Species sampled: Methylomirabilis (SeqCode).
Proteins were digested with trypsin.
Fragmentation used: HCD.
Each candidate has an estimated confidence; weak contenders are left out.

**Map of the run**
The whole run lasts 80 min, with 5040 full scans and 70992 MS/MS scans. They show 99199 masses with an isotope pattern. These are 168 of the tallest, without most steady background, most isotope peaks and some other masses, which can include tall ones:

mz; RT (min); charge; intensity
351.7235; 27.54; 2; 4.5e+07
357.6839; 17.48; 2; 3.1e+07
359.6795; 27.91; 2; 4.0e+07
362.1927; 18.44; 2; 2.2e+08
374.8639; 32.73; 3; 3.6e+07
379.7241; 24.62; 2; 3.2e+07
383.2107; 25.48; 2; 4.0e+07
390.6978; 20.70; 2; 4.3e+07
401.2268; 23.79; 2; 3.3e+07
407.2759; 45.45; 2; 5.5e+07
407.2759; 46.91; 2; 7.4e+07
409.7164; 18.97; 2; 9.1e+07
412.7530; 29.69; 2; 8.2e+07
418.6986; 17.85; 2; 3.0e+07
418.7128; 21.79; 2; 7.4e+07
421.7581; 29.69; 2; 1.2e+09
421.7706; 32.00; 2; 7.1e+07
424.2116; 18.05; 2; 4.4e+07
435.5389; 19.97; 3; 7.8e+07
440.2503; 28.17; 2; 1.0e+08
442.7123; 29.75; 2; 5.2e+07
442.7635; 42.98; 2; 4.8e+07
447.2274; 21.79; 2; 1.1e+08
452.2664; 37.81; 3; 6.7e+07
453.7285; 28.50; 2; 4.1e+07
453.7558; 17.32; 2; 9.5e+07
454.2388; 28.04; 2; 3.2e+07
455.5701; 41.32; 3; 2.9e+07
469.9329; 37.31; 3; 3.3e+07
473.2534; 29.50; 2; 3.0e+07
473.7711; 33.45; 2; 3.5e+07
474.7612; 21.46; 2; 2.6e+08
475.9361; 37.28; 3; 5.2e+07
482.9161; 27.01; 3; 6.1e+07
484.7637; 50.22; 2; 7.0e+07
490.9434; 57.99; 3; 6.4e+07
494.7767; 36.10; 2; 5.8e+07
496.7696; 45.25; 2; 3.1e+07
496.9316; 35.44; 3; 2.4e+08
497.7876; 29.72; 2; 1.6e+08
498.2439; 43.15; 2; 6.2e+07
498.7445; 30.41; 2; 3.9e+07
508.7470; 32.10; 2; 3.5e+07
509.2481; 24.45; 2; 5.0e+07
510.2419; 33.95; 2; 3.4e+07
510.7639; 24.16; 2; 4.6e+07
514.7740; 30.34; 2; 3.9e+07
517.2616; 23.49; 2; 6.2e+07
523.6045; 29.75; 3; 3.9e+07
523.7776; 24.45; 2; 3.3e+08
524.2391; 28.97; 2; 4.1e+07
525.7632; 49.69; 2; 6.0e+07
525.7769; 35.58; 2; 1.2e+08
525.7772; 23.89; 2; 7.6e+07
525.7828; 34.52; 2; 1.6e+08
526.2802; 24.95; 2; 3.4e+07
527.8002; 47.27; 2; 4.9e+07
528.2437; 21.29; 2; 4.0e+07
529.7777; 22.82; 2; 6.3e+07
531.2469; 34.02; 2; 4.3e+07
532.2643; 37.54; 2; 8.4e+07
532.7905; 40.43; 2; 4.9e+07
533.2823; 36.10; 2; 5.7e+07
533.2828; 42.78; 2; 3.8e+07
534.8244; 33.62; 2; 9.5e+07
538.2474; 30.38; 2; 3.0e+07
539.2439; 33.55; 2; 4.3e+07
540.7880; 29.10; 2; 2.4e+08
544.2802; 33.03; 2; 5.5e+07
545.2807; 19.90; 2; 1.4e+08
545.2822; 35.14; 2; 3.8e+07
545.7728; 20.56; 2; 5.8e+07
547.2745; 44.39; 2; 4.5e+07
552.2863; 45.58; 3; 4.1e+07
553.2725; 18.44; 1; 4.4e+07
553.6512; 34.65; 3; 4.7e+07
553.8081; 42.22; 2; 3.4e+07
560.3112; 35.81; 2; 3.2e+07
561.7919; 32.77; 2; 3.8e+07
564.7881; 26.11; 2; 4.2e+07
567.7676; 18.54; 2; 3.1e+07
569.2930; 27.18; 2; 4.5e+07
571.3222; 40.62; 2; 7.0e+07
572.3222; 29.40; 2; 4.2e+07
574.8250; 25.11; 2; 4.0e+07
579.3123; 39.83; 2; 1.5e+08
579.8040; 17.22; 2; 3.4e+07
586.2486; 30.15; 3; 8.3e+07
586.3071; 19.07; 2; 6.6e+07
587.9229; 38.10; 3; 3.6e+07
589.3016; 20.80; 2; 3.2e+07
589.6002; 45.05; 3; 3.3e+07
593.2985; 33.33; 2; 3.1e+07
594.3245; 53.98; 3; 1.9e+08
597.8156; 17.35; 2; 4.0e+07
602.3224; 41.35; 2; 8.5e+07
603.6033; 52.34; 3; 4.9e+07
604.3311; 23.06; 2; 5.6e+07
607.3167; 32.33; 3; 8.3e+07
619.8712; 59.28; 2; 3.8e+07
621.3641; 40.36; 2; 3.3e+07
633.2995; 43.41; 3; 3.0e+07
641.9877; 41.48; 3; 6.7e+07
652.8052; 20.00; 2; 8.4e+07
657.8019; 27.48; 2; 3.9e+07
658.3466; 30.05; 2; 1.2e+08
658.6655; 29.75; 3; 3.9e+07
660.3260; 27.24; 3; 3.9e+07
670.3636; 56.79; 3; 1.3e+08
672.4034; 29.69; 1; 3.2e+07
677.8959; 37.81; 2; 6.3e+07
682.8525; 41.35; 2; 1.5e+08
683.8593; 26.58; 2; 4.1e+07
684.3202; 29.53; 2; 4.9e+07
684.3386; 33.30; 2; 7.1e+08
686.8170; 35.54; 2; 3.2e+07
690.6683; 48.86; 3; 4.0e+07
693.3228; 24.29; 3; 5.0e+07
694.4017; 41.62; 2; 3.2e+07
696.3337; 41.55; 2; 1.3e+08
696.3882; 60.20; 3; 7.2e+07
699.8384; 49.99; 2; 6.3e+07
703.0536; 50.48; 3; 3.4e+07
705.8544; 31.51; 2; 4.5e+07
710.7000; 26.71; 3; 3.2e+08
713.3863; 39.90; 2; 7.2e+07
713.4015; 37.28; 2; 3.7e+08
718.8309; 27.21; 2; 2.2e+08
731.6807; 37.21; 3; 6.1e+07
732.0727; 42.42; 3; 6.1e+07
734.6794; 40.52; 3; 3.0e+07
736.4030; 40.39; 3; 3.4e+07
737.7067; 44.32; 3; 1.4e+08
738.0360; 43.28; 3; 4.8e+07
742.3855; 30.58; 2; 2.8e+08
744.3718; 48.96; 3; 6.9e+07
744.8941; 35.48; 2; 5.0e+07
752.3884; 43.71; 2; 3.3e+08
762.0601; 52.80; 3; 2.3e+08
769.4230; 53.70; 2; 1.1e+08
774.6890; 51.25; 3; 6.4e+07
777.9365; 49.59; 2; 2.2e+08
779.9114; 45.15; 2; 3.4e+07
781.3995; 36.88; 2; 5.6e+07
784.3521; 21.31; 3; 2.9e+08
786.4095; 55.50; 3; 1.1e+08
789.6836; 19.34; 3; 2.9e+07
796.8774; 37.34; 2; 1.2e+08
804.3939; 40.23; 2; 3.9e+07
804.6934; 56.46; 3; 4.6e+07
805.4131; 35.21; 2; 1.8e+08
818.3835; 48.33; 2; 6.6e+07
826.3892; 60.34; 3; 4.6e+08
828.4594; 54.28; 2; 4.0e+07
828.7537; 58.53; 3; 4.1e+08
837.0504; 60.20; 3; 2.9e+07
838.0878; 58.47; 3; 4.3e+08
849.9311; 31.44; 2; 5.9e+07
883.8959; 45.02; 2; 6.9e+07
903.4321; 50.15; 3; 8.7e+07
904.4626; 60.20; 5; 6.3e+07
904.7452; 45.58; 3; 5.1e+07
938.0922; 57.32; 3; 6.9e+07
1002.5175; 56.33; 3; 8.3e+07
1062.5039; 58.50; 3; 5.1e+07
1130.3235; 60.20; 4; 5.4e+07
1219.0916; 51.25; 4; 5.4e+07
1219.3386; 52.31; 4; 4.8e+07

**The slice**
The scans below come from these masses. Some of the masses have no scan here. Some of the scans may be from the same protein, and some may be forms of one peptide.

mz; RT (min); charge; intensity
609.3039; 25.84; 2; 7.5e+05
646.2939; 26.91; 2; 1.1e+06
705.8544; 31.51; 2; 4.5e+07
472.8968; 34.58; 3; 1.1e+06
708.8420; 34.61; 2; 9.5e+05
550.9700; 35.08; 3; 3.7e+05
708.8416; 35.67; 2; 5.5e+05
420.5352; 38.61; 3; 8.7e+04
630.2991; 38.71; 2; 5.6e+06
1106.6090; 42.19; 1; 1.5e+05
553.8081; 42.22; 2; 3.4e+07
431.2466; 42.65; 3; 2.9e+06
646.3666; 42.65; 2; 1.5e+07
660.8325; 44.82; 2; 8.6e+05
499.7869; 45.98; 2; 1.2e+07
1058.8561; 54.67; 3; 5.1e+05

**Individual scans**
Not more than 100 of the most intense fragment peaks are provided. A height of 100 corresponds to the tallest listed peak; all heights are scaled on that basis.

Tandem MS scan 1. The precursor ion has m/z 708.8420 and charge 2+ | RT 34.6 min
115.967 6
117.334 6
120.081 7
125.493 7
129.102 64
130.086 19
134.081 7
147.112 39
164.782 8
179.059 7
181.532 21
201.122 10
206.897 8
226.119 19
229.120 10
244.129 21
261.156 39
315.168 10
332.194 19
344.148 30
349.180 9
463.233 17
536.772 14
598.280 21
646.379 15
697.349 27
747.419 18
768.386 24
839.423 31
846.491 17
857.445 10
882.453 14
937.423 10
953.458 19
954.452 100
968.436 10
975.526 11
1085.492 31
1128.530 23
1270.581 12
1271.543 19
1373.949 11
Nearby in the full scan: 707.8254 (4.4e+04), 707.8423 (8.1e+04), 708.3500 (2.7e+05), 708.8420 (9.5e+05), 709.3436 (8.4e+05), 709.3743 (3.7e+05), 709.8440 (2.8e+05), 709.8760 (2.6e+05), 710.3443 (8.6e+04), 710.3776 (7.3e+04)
Plausible peptides:
- RYFMVAAN[Deamidated]MANK	99%
Fragment annotation: {"immonium F": 120.081, "y1-H2O": 129.102, "y1-NH3": 130.086, "y1": 147.112, "y2-NH3": 244.129, "y2": 261.156, "y3-NH3": 315.168, "y3": 332.194, "y4": 463.233, "b4": 598.280, "b5": 697.349, "b6": 768.386, "b7": 839.423, "b8-NH3": 937.423, "b8": 954.452, "b9": 1085.492, "b11": 1270.581}

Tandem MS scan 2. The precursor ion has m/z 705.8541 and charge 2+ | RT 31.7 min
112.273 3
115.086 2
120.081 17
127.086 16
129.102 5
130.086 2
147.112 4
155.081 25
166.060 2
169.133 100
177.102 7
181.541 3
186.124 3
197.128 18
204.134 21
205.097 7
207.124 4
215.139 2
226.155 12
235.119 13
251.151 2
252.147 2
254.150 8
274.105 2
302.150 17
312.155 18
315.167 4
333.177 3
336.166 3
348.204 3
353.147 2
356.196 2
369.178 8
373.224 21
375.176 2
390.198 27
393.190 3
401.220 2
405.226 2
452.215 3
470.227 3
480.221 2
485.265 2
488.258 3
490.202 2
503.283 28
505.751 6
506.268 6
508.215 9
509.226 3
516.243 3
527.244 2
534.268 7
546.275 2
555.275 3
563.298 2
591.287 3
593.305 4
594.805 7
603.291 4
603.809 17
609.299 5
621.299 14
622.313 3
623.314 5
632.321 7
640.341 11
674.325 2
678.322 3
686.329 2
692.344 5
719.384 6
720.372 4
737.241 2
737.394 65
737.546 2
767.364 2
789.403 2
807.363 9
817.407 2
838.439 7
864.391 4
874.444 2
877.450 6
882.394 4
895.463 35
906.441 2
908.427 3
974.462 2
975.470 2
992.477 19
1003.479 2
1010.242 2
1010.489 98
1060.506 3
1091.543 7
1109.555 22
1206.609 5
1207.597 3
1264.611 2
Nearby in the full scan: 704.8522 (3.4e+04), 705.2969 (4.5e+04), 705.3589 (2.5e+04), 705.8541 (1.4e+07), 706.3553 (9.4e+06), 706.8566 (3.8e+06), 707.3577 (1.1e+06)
Plausible peptides:
- FGPVN[Deamidated]GTPHLGEGK	99%
Fragment annotation: {"immonium F": 120.081, "GP-CO internal": 127.086, "y1-H2O": 129.102, "y1-NH3": 130.086, "y1": 147.112, "GP internal": 155.081, "PV-CO internal": 169.133, "a2": 177.102, "y2-H2O": 186.124, "PV internal": 197.128, "y2": 204.134, "b2": 205.097, "PH-CO internal": 207.124, "PH internal": 235.119, "HL internal": 251.151, "GPV internal": 254.150, "N[Deamidated]GT internal": 274.105, "b3": 302.150, "PVN[Deamidated] internal": 312.155, "y3-H2O": 315.167, "y3": 333.177, "TPH internal": 336.166, "PHL internal": 348.204, "GPVN[Deamidated] internal": 369.178, "a4": 373.224, "y4": 390.198, "GTPH internal": 393.190, "b4": 401.220, "PHLG internal": 405.226, "PVN[Deamidated]GT internal": 470.227, "y5": 503.283, "y10(2+)": 505.751, "b5": 516.243, "PHLGE internal": 534.268, "y11-H2O(2+)": 546.275, "PHLGEG internal": 591.287, "y12-H2O(2+)": 594.805, "y12(2+)": 603.809, "y6-NH3": 623.314, "y13(2+)": 632.321, "y6": 640.341, "y7-H2O": 719.384, "y7-NH3": 720.372, "y7": 737.394, "y8": 838.439, "y9-H2O": 877.450, "y9": 895.463, "b9": 908.427, "y10-H2O": 992.477, "y10": 1010.489, "y11-H2O": 1091.543, "y11": 1109.555, "y12": 1206.609}

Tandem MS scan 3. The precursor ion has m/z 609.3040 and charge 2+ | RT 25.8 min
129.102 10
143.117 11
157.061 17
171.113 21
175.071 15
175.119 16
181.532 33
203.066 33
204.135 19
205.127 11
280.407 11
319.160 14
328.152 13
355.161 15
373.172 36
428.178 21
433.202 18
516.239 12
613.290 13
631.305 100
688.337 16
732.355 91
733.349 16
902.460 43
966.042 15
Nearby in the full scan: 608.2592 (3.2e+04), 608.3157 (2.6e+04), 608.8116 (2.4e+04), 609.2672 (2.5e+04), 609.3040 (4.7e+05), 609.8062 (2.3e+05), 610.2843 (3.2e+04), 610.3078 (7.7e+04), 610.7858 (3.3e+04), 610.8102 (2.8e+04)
Plausible peptides:
- SDLGITPTNDGK	99%
Fragment annotation: {"y1-H2O": 129.102, "LG-CO internal": 143.117, "LG internal": 171.113, "a2": 175.071, "b2": 203.066, "y2": 204.135, "y3": 319.160, "b4-H2O": 355.161, "b4": 373.172, "PTND internal": 428.178, "y4": 433.202, "y5-H2O": 516.239, "y6-H2O": 613.290, "y6": 631.305, "y7": 732.355, "y9": 902.460}

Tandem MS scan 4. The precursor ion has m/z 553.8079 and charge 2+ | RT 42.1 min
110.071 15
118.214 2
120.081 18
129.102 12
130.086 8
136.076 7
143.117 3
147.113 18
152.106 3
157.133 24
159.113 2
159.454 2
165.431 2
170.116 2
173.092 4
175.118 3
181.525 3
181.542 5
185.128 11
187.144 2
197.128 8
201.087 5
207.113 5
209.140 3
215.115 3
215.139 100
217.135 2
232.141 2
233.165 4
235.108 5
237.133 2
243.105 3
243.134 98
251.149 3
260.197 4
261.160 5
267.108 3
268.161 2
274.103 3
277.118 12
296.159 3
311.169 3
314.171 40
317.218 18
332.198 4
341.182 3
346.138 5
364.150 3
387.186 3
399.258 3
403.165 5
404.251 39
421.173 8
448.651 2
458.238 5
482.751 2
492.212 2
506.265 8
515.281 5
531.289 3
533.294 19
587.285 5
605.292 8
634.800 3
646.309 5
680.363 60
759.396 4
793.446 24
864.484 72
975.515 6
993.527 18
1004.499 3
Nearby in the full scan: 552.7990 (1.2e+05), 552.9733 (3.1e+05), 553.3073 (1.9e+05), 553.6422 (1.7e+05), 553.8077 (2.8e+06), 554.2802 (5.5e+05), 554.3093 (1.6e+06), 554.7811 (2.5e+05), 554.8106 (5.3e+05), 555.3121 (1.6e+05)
Plausible peptides:
- LEAIFESGIK	99%
Fragment annotation: {"immonium F": 120.081, "y1-H2O": 129.102, "y1-NH3": 130.086, "y1": 147.113, "AI-CO internal": 157.133, "EA-CO internal": 173.092, "AI internal": 185.128, "EA internal": 201.087, "a2": 215.139, "IF-CO internal": 233.165, "b2": 243.134, "y2": 260.197, "IF internal": 261.160, "ESG internal": 274.103, "FE internal": 277.118, "b3-H2O": 296.159, "b3": 314.171, "y3": 317.218, "AIF internal": 332.198, "FES-H2O internal": 346.138, "FES internal": 364.150, "ESGI internal": 387.186, "y4": 404.251, "FESG internal": 421.173, "y5-H2O": 515.281, "y5": 533.294, "y6": 680.363, "y7": 793.446, "y8": 864.484, "y9-H2O": 975.515, "y9": 993.527}

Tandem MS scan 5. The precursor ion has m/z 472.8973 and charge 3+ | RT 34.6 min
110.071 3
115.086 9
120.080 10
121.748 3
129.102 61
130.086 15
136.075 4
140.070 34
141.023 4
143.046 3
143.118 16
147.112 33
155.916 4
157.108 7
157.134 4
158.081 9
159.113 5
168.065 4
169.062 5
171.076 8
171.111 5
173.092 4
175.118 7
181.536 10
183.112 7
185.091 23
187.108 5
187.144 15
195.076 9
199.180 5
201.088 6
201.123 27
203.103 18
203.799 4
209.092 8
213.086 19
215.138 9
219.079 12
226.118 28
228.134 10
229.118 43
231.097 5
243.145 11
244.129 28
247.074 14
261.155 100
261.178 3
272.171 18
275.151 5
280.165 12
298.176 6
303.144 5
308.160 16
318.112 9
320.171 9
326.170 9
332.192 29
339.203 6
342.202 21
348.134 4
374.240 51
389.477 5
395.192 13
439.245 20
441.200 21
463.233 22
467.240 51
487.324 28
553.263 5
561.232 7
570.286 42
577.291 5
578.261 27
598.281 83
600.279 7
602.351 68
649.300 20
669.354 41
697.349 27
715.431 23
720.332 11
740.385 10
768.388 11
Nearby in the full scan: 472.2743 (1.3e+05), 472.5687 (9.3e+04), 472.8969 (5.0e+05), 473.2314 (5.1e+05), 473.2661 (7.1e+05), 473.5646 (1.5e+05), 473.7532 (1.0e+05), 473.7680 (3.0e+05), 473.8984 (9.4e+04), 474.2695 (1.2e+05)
Same neutral mass as scan 1, in a different charge state and at about the same time. Recurring here: that scan's b4, b5, b6, y1, y2, y3 and y4.
Plausible peptides:
- RYFMVAAN[Deamidated]MANK	99%
Fragment annotation: {"immonium F": 120.080, "y1-H2O": 129.102, "y1-NH3": 130.086, "immonium Y": 136.075, "y1": 147.112, "y2-H2O": 243.145, "y2-NH3": 244.129, "y2": 261.155, "b2-NH3": 303.144, "AN[Deamidated]M internal": 318.112, "b2": 320.171, "y3": 332.192, "a3": 439.245, "y4": 463.233, "b3": 467.240, "y5-NH3": 561.232, "a4": 570.286, "y5": 578.261, "b4": 598.281, "y6": 649.300, "a5": 669.354, "b5": 697.349, "y7": 720.332, "b6": 768.388}

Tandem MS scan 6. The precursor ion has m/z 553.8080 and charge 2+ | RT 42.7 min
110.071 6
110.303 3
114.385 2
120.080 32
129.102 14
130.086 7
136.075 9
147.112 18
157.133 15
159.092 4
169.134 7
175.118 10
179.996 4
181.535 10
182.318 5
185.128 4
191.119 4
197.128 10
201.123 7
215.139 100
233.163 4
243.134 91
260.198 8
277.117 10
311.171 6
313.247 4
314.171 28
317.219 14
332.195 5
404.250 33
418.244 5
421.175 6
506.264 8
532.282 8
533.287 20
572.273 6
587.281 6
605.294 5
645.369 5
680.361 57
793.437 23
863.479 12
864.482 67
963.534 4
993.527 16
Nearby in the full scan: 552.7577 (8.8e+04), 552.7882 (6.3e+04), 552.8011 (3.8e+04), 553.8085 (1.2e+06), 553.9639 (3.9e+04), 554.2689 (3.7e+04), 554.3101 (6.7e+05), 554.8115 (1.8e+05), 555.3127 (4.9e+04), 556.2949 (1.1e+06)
The same precursor as scan 4. Recurring here: scan 4's y2, y3, y4, y5, y6, y7, y8 and y9.
Plausible peptides:
- LEAIFESGIK	99%
Fragment annotation: {"immonium F": 120.080, "y1-H2O": 129.102, "y1-NH3": 130.086, "y1": 147.112, "AI-CO internal": 157.133, "AI internal": 185.128, "a2": 215.139, "b2": 243.134, "y2": 260.198, "FE internal": 277.117, "b3": 314.171, "y3": 317.219, "AIF internal": 332.195, "y4": 404.250, "FESG internal": 421.175, "y5": 533.287, "y6": 680.361, "y7": 793.437, "y8": 864.482, "y9": 993.527}

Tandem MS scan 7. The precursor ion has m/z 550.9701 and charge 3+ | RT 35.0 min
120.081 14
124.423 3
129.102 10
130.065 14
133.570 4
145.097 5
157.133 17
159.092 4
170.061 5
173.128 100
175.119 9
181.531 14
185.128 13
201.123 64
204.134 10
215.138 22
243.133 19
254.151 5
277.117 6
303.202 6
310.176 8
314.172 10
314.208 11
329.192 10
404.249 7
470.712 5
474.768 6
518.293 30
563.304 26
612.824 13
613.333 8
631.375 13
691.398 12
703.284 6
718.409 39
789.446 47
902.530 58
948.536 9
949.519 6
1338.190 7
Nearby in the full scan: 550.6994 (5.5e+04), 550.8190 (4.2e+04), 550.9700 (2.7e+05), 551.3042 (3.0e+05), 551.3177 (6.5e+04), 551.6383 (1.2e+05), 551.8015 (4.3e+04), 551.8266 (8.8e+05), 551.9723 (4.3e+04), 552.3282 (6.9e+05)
Against scan 6, this peptide measures about 544.29 Da heavier. Shared peaks include scan 6's b2 and b3. Moved by the same mass: scan 6's y1 to 691.398 (y6 here), y4 to 948.536 (y9 here).
Plausible peptides:
- LEAIFESGIKPHPGR	99%
Fragment annotation: {"immonium F": 120.081, "y1": 175.119, "a2": 215.138, "b2": 243.133, "b3": 314.172, "y3": 329.192, "y9(2+)": 474.768, "y5": 563.304, "y11(2+)": 612.824, "y6": 691.398, "y9": 948.536}

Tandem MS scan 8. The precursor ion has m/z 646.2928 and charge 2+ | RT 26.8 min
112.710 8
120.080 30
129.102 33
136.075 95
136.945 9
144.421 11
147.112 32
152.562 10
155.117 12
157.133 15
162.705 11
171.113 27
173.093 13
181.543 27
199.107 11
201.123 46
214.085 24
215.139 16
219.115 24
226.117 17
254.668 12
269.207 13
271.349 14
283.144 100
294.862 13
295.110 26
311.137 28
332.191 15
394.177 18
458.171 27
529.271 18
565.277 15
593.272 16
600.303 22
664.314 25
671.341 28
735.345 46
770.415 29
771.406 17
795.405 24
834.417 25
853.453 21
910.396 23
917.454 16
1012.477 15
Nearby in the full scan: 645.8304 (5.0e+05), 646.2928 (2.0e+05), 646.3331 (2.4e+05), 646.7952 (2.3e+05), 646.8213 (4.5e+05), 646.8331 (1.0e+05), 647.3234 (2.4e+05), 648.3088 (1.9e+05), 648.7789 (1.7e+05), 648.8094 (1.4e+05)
Plausible peptides:
- YFM[Oxidation]VAANM[Oxidation]ANK	99%
Fragment annotation: {"immonium F": 120.080, "y1-H2O": 129.102, "immonium Y": 136.075, "y1": 147.112, "VA internal": 171.113, "a2": 283.144, "FM[Oxidation] internal": 295.110, "b2": 311.137, "y3": 332.191, "b3-CH4SO": 394.177, "b3": 458.171, "y5-CH4SO": 529.271, "y5": 593.272, "y6": 664.314, "y7": 735.345, "y8-CH4SO": 770.415, "y8": 834.417, "y9-CH4SO": 917.454}

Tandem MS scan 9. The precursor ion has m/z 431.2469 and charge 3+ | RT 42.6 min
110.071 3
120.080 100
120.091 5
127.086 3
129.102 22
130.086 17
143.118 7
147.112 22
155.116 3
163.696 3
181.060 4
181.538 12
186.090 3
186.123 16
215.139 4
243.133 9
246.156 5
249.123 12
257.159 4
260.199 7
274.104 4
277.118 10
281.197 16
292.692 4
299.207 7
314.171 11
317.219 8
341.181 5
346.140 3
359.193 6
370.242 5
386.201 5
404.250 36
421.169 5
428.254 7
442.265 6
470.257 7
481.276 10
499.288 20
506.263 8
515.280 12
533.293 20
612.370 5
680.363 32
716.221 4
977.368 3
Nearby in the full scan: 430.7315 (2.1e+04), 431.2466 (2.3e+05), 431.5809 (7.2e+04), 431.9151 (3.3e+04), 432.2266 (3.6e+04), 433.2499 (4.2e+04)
Compared with scan 6, this peptide measures about 185.12 Da heavier. Recurring here: scan 6's y1, y2, y3, y4, y5 and y6. Moved by the same mass: scan 6's b2 to 428.254 (b4 here), b3 to 499.288 (b5 here).
Plausible peptides:
- GKLEAIFESGIK	99%
Fragment annotation: {"immonium F": 120.080, "y1-H2O": 129.102, "y1-NH3": 130.086, "y1": 147.112, "b2": 186.123, "LE-CO internal": 215.139, "LE internal": 243.133, "FE-CO internal": 249.123, "y2": 260.199, "ESG internal": 274.104, "FE internal": 277.118, "b3-H2O": 281.197, "b3": 299.207, "LEA internal": 314.171, "y3": 317.219, "y4": 404.250, "FESG internal": 421.169, "b4": 428.254, "KLEA internal": 442.265, "b5-H2O": 481.276, "b5": 499.288, "y5-H2O": 515.280, "y5": 533.293, "b6": 612.370, "y6": 680.363}

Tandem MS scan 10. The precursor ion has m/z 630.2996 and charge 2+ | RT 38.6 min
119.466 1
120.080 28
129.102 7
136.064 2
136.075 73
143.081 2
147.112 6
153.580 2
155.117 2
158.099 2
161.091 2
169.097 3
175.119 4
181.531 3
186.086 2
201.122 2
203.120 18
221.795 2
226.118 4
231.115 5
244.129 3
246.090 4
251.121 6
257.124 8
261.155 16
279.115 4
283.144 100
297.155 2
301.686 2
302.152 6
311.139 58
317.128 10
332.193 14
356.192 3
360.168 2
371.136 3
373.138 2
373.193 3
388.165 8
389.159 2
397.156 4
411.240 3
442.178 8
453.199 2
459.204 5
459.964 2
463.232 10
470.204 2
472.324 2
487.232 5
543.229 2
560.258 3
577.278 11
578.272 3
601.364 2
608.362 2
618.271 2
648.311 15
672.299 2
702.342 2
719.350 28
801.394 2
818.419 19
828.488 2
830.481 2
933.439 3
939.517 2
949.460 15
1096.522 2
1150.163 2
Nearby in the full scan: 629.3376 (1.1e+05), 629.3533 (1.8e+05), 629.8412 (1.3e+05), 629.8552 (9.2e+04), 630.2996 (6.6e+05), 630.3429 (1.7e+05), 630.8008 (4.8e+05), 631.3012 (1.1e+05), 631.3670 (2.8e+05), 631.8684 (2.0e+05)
Relative to scan 8, this peptide measures about 31.99 Da lighter. The peaks in common include that scan's b2, y1 and y3.
Plausible peptides:
- YFMVAANMANK	99%
Fragment annotation: {"immonium F": 120.080, "y1-H2O": 129.102, "immonium Y": 136.075, "AA internal": 143.081, "y1": 147.112, "AN internal": 186.086, "MV-CO internal": 203.120, "MV internal": 231.115, "y2-NH3": 244.129, "NM internal": 246.090, "FM-CO internal": 251.121, "AAN internal": 257.124, "y2": 261.155, "FM internal": 279.115, "a2": 283.144, "MVA internal": 302.152, "b2": 311.139, "ANM internal": 317.128, "y3": 332.193, "VAAN internal": 356.192, "MVAA internal": 373.193, "AANM internal": 388.165, "b3": 442.178, "y4": 463.232, "y5": 577.278, "y6": 648.311, "y7": 719.350, "y8-NH3": 801.394, "y8": 818.419, "y9": 949.460, "y10": 1096.522}

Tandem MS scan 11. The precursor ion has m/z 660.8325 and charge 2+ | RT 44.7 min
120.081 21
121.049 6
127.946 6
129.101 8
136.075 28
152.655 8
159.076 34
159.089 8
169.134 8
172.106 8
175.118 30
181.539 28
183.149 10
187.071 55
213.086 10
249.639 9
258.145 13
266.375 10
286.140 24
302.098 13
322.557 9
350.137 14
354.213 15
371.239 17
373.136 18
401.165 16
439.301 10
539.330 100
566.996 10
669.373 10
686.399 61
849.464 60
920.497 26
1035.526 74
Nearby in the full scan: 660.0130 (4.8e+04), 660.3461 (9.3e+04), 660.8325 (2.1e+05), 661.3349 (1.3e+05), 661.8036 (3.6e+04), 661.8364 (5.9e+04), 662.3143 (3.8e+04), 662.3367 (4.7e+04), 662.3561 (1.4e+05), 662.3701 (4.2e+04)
Plausible peptides:
- DAVDAYFPAPVR	99%
Fragment annotation: {"immonium F": 120.081, "immonium Y": 136.075, "a2": 159.076, "y1": 175.118, "b2": 187.071, "a3": 258.145, "b3": 286.140, "DAY internal": 350.137, "y3-NH3": 354.213, "y3": 371.239, "b4": 401.165, "y5": 539.330, "y6-NH3": 669.373, "y6": 686.399, "y7": 849.464, "y8": 920.497, "y9": 1035.526}

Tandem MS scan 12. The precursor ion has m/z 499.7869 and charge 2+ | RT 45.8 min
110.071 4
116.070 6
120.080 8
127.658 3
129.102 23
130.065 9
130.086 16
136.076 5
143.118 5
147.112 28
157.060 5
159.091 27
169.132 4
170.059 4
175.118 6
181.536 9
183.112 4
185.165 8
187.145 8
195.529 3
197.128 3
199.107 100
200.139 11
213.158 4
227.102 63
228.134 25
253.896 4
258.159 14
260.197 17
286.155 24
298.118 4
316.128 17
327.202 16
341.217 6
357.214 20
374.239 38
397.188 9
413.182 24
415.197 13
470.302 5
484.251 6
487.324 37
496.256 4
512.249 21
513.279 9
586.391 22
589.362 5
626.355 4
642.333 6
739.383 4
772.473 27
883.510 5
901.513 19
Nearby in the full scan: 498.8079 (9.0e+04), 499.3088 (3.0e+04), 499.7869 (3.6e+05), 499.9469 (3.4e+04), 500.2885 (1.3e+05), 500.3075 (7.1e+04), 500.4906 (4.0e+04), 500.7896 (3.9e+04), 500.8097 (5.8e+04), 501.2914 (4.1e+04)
Plausible peptides:
- PEWVINIK	99%
Fragment annotation: {"y1-H2O": 129.102, "y1-NH3": 130.086, "y1": 147.112, "immonium W": 159.091, "VI-CO internal": 185.165, "a2": 199.107, "IN-CO internal": 200.139, "VI internal": 213.158, "b2": 227.102, "IN internal": 228.134, "WV-CO internal": 258.159, "y2": 260.197, "WV internal": 286.155, "EW-H2O internal": 298.118, "EW internal": 316.128, "VIN internal": 327.202, "INI internal": 341.217, "y3-NH3": 357.214, "y3": 374.239, "EWV-H2O internal": 397.188, "b3": 413.182, "EWV internal": 415.197, "y4": 487.324, "b4": 512.249, "WVIN internal": 513.279, "y5": 586.391, "b6": 739.383, "y6": 772.473, "y7-H2O": 883.510, "y7": 901.513}

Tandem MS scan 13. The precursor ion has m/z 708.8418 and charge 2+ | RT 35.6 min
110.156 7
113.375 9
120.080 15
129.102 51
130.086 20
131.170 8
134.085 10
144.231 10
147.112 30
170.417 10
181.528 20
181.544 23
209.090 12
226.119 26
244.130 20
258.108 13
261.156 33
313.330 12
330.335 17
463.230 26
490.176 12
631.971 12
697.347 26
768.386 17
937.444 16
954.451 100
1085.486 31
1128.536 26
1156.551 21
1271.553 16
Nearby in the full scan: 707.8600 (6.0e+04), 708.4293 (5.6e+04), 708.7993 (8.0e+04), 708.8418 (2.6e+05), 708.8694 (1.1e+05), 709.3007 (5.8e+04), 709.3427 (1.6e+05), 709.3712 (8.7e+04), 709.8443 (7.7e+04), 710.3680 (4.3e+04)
The same precursor as scan 1. Recurring here: that scan's b5, b6, b8, b9, y1, y2 and y4.
Plausible peptides:
- RYFMVAAN[Deamidated]MANK	99%
Fragment annotation: {"immonium F": 120.080, "y1-H2O": 129.102, "y1-NH3": 130.086, "y1": 147.112, "y2-NH3": 244.130, "AAN[Deamidated] internal": 258.108, "y2": 261.156, "y4": 463.230, "b5": 697.347, "b6": 768.386, "b8": 954.451, "b9": 1085.486}

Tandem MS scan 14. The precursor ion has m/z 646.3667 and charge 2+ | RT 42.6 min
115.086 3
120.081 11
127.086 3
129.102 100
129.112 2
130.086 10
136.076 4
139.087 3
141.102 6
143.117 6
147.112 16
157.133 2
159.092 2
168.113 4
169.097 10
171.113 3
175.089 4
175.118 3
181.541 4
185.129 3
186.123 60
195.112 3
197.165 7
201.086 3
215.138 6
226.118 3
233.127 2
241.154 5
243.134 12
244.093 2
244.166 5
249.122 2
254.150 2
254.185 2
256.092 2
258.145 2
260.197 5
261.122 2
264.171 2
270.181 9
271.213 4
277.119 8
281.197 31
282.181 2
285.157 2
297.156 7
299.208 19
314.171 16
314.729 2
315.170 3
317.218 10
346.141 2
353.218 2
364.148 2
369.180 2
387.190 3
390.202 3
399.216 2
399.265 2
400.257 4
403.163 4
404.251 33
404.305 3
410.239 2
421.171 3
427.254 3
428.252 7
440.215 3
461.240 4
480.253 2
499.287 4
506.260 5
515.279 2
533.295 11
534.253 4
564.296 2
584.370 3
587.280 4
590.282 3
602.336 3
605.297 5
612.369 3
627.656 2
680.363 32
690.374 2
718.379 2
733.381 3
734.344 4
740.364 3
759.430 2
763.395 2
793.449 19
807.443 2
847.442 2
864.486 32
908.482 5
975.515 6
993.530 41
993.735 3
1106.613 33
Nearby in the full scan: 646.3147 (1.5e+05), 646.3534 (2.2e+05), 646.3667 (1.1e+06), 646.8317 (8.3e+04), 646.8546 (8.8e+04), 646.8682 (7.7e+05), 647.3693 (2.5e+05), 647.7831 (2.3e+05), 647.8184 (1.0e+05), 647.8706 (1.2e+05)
Same neutral mass as scan 9, at another charge and at about the same time. Shared peaks include that scan's b5, b6, y1, y2, y3, y4, y5 and y6.
Plausible peptides:
- GKLEAIFESGIK	99%
Fragment annotation: {"immonium F": 120.081, "y1-H2O": 129.102, "y1-NH3": 130.086, "GI-CO internal": 143.117, "y1": 147.112, "AI-CO internal": 157.133, "b2-H2O": 168.113, "b2-NH3": 169.097, "GI internal": 171.113, "AI internal": 185.129, "b2": 186.123, "EA internal": 201.086, "LE-CO internal": 215.138, "LE internal": 243.134, "FE-CO internal": 249.122, "SGI internal": 258.145, "y2": 260.197, "a3": 271.213, "FE internal": 277.119, "b3-H2O": 281.197, "b3-NH3": 282.181, "b3": 299.208, "LEA internal": 314.171, "y3": 317.218, "FES-H2O internal": 346.141, "FES internal": 364.148, "ESGI internal": 387.190, "IFE internal": 390.202, "a4": 400.257, "y4": 404.251, "b4-H2O": 410.239, "FESG internal": 421.171, "LEAI internal": 427.254, "b4": 428.252, "EAIF internal": 461.240, "b5": 499.287, "y5-H2O": 515.279, "y5": 533.295, "b6": 612.369, "y6": 680.363, "y7": 793.449, "y8": 864.486, "b9": 975.515, "y9": 993.530, "y10": 1106.613}

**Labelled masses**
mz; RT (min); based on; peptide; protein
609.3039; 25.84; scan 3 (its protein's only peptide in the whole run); SDLGITPTNDGK; frr (rests on one peptide)
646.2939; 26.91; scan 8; YFM[Oxidation]VAANM[Oxidation]ANK; nirS
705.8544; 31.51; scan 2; FGPVN[Deamidated]GTPHLGEGK; nirS
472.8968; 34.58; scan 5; RYFMVAAN[Deamidated]MANK; nirS
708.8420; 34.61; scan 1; RYFMVAAN[Deamidated]MANK; nirS
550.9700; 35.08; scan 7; LEAIFESGIKPHPGR; nirS
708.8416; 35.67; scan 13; RYFMVAAN[Deamidated]MANK; nirS
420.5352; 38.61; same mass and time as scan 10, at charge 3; YFMVAANMANK; nirS
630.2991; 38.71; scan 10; YFMVAANMANK; nirS
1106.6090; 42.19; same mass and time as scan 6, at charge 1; LEAIFESGIK; nirS
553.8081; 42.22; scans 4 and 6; LEAIFESGIK; nirS
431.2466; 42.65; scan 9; GKLEAIFESGIK; nirS
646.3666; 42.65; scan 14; GKLEAIFESGIK; nirS
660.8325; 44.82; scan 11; DAVDAYFPAPVR; tufB
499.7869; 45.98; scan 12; PEWVINIK; nirS
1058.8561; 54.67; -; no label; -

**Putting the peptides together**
- Scans 1, 2, 4, 5, 6, 7, 8, 9, 10, 12, 13 and 14: 7 peptides of Nitrite reductase, cytochrome cd1 type (nirS, D5MIV5, Methylomirabilis oxygeniifera). These scans cover residues 302-309, 346-357, 366-382 and 391-404 of its 546 residues.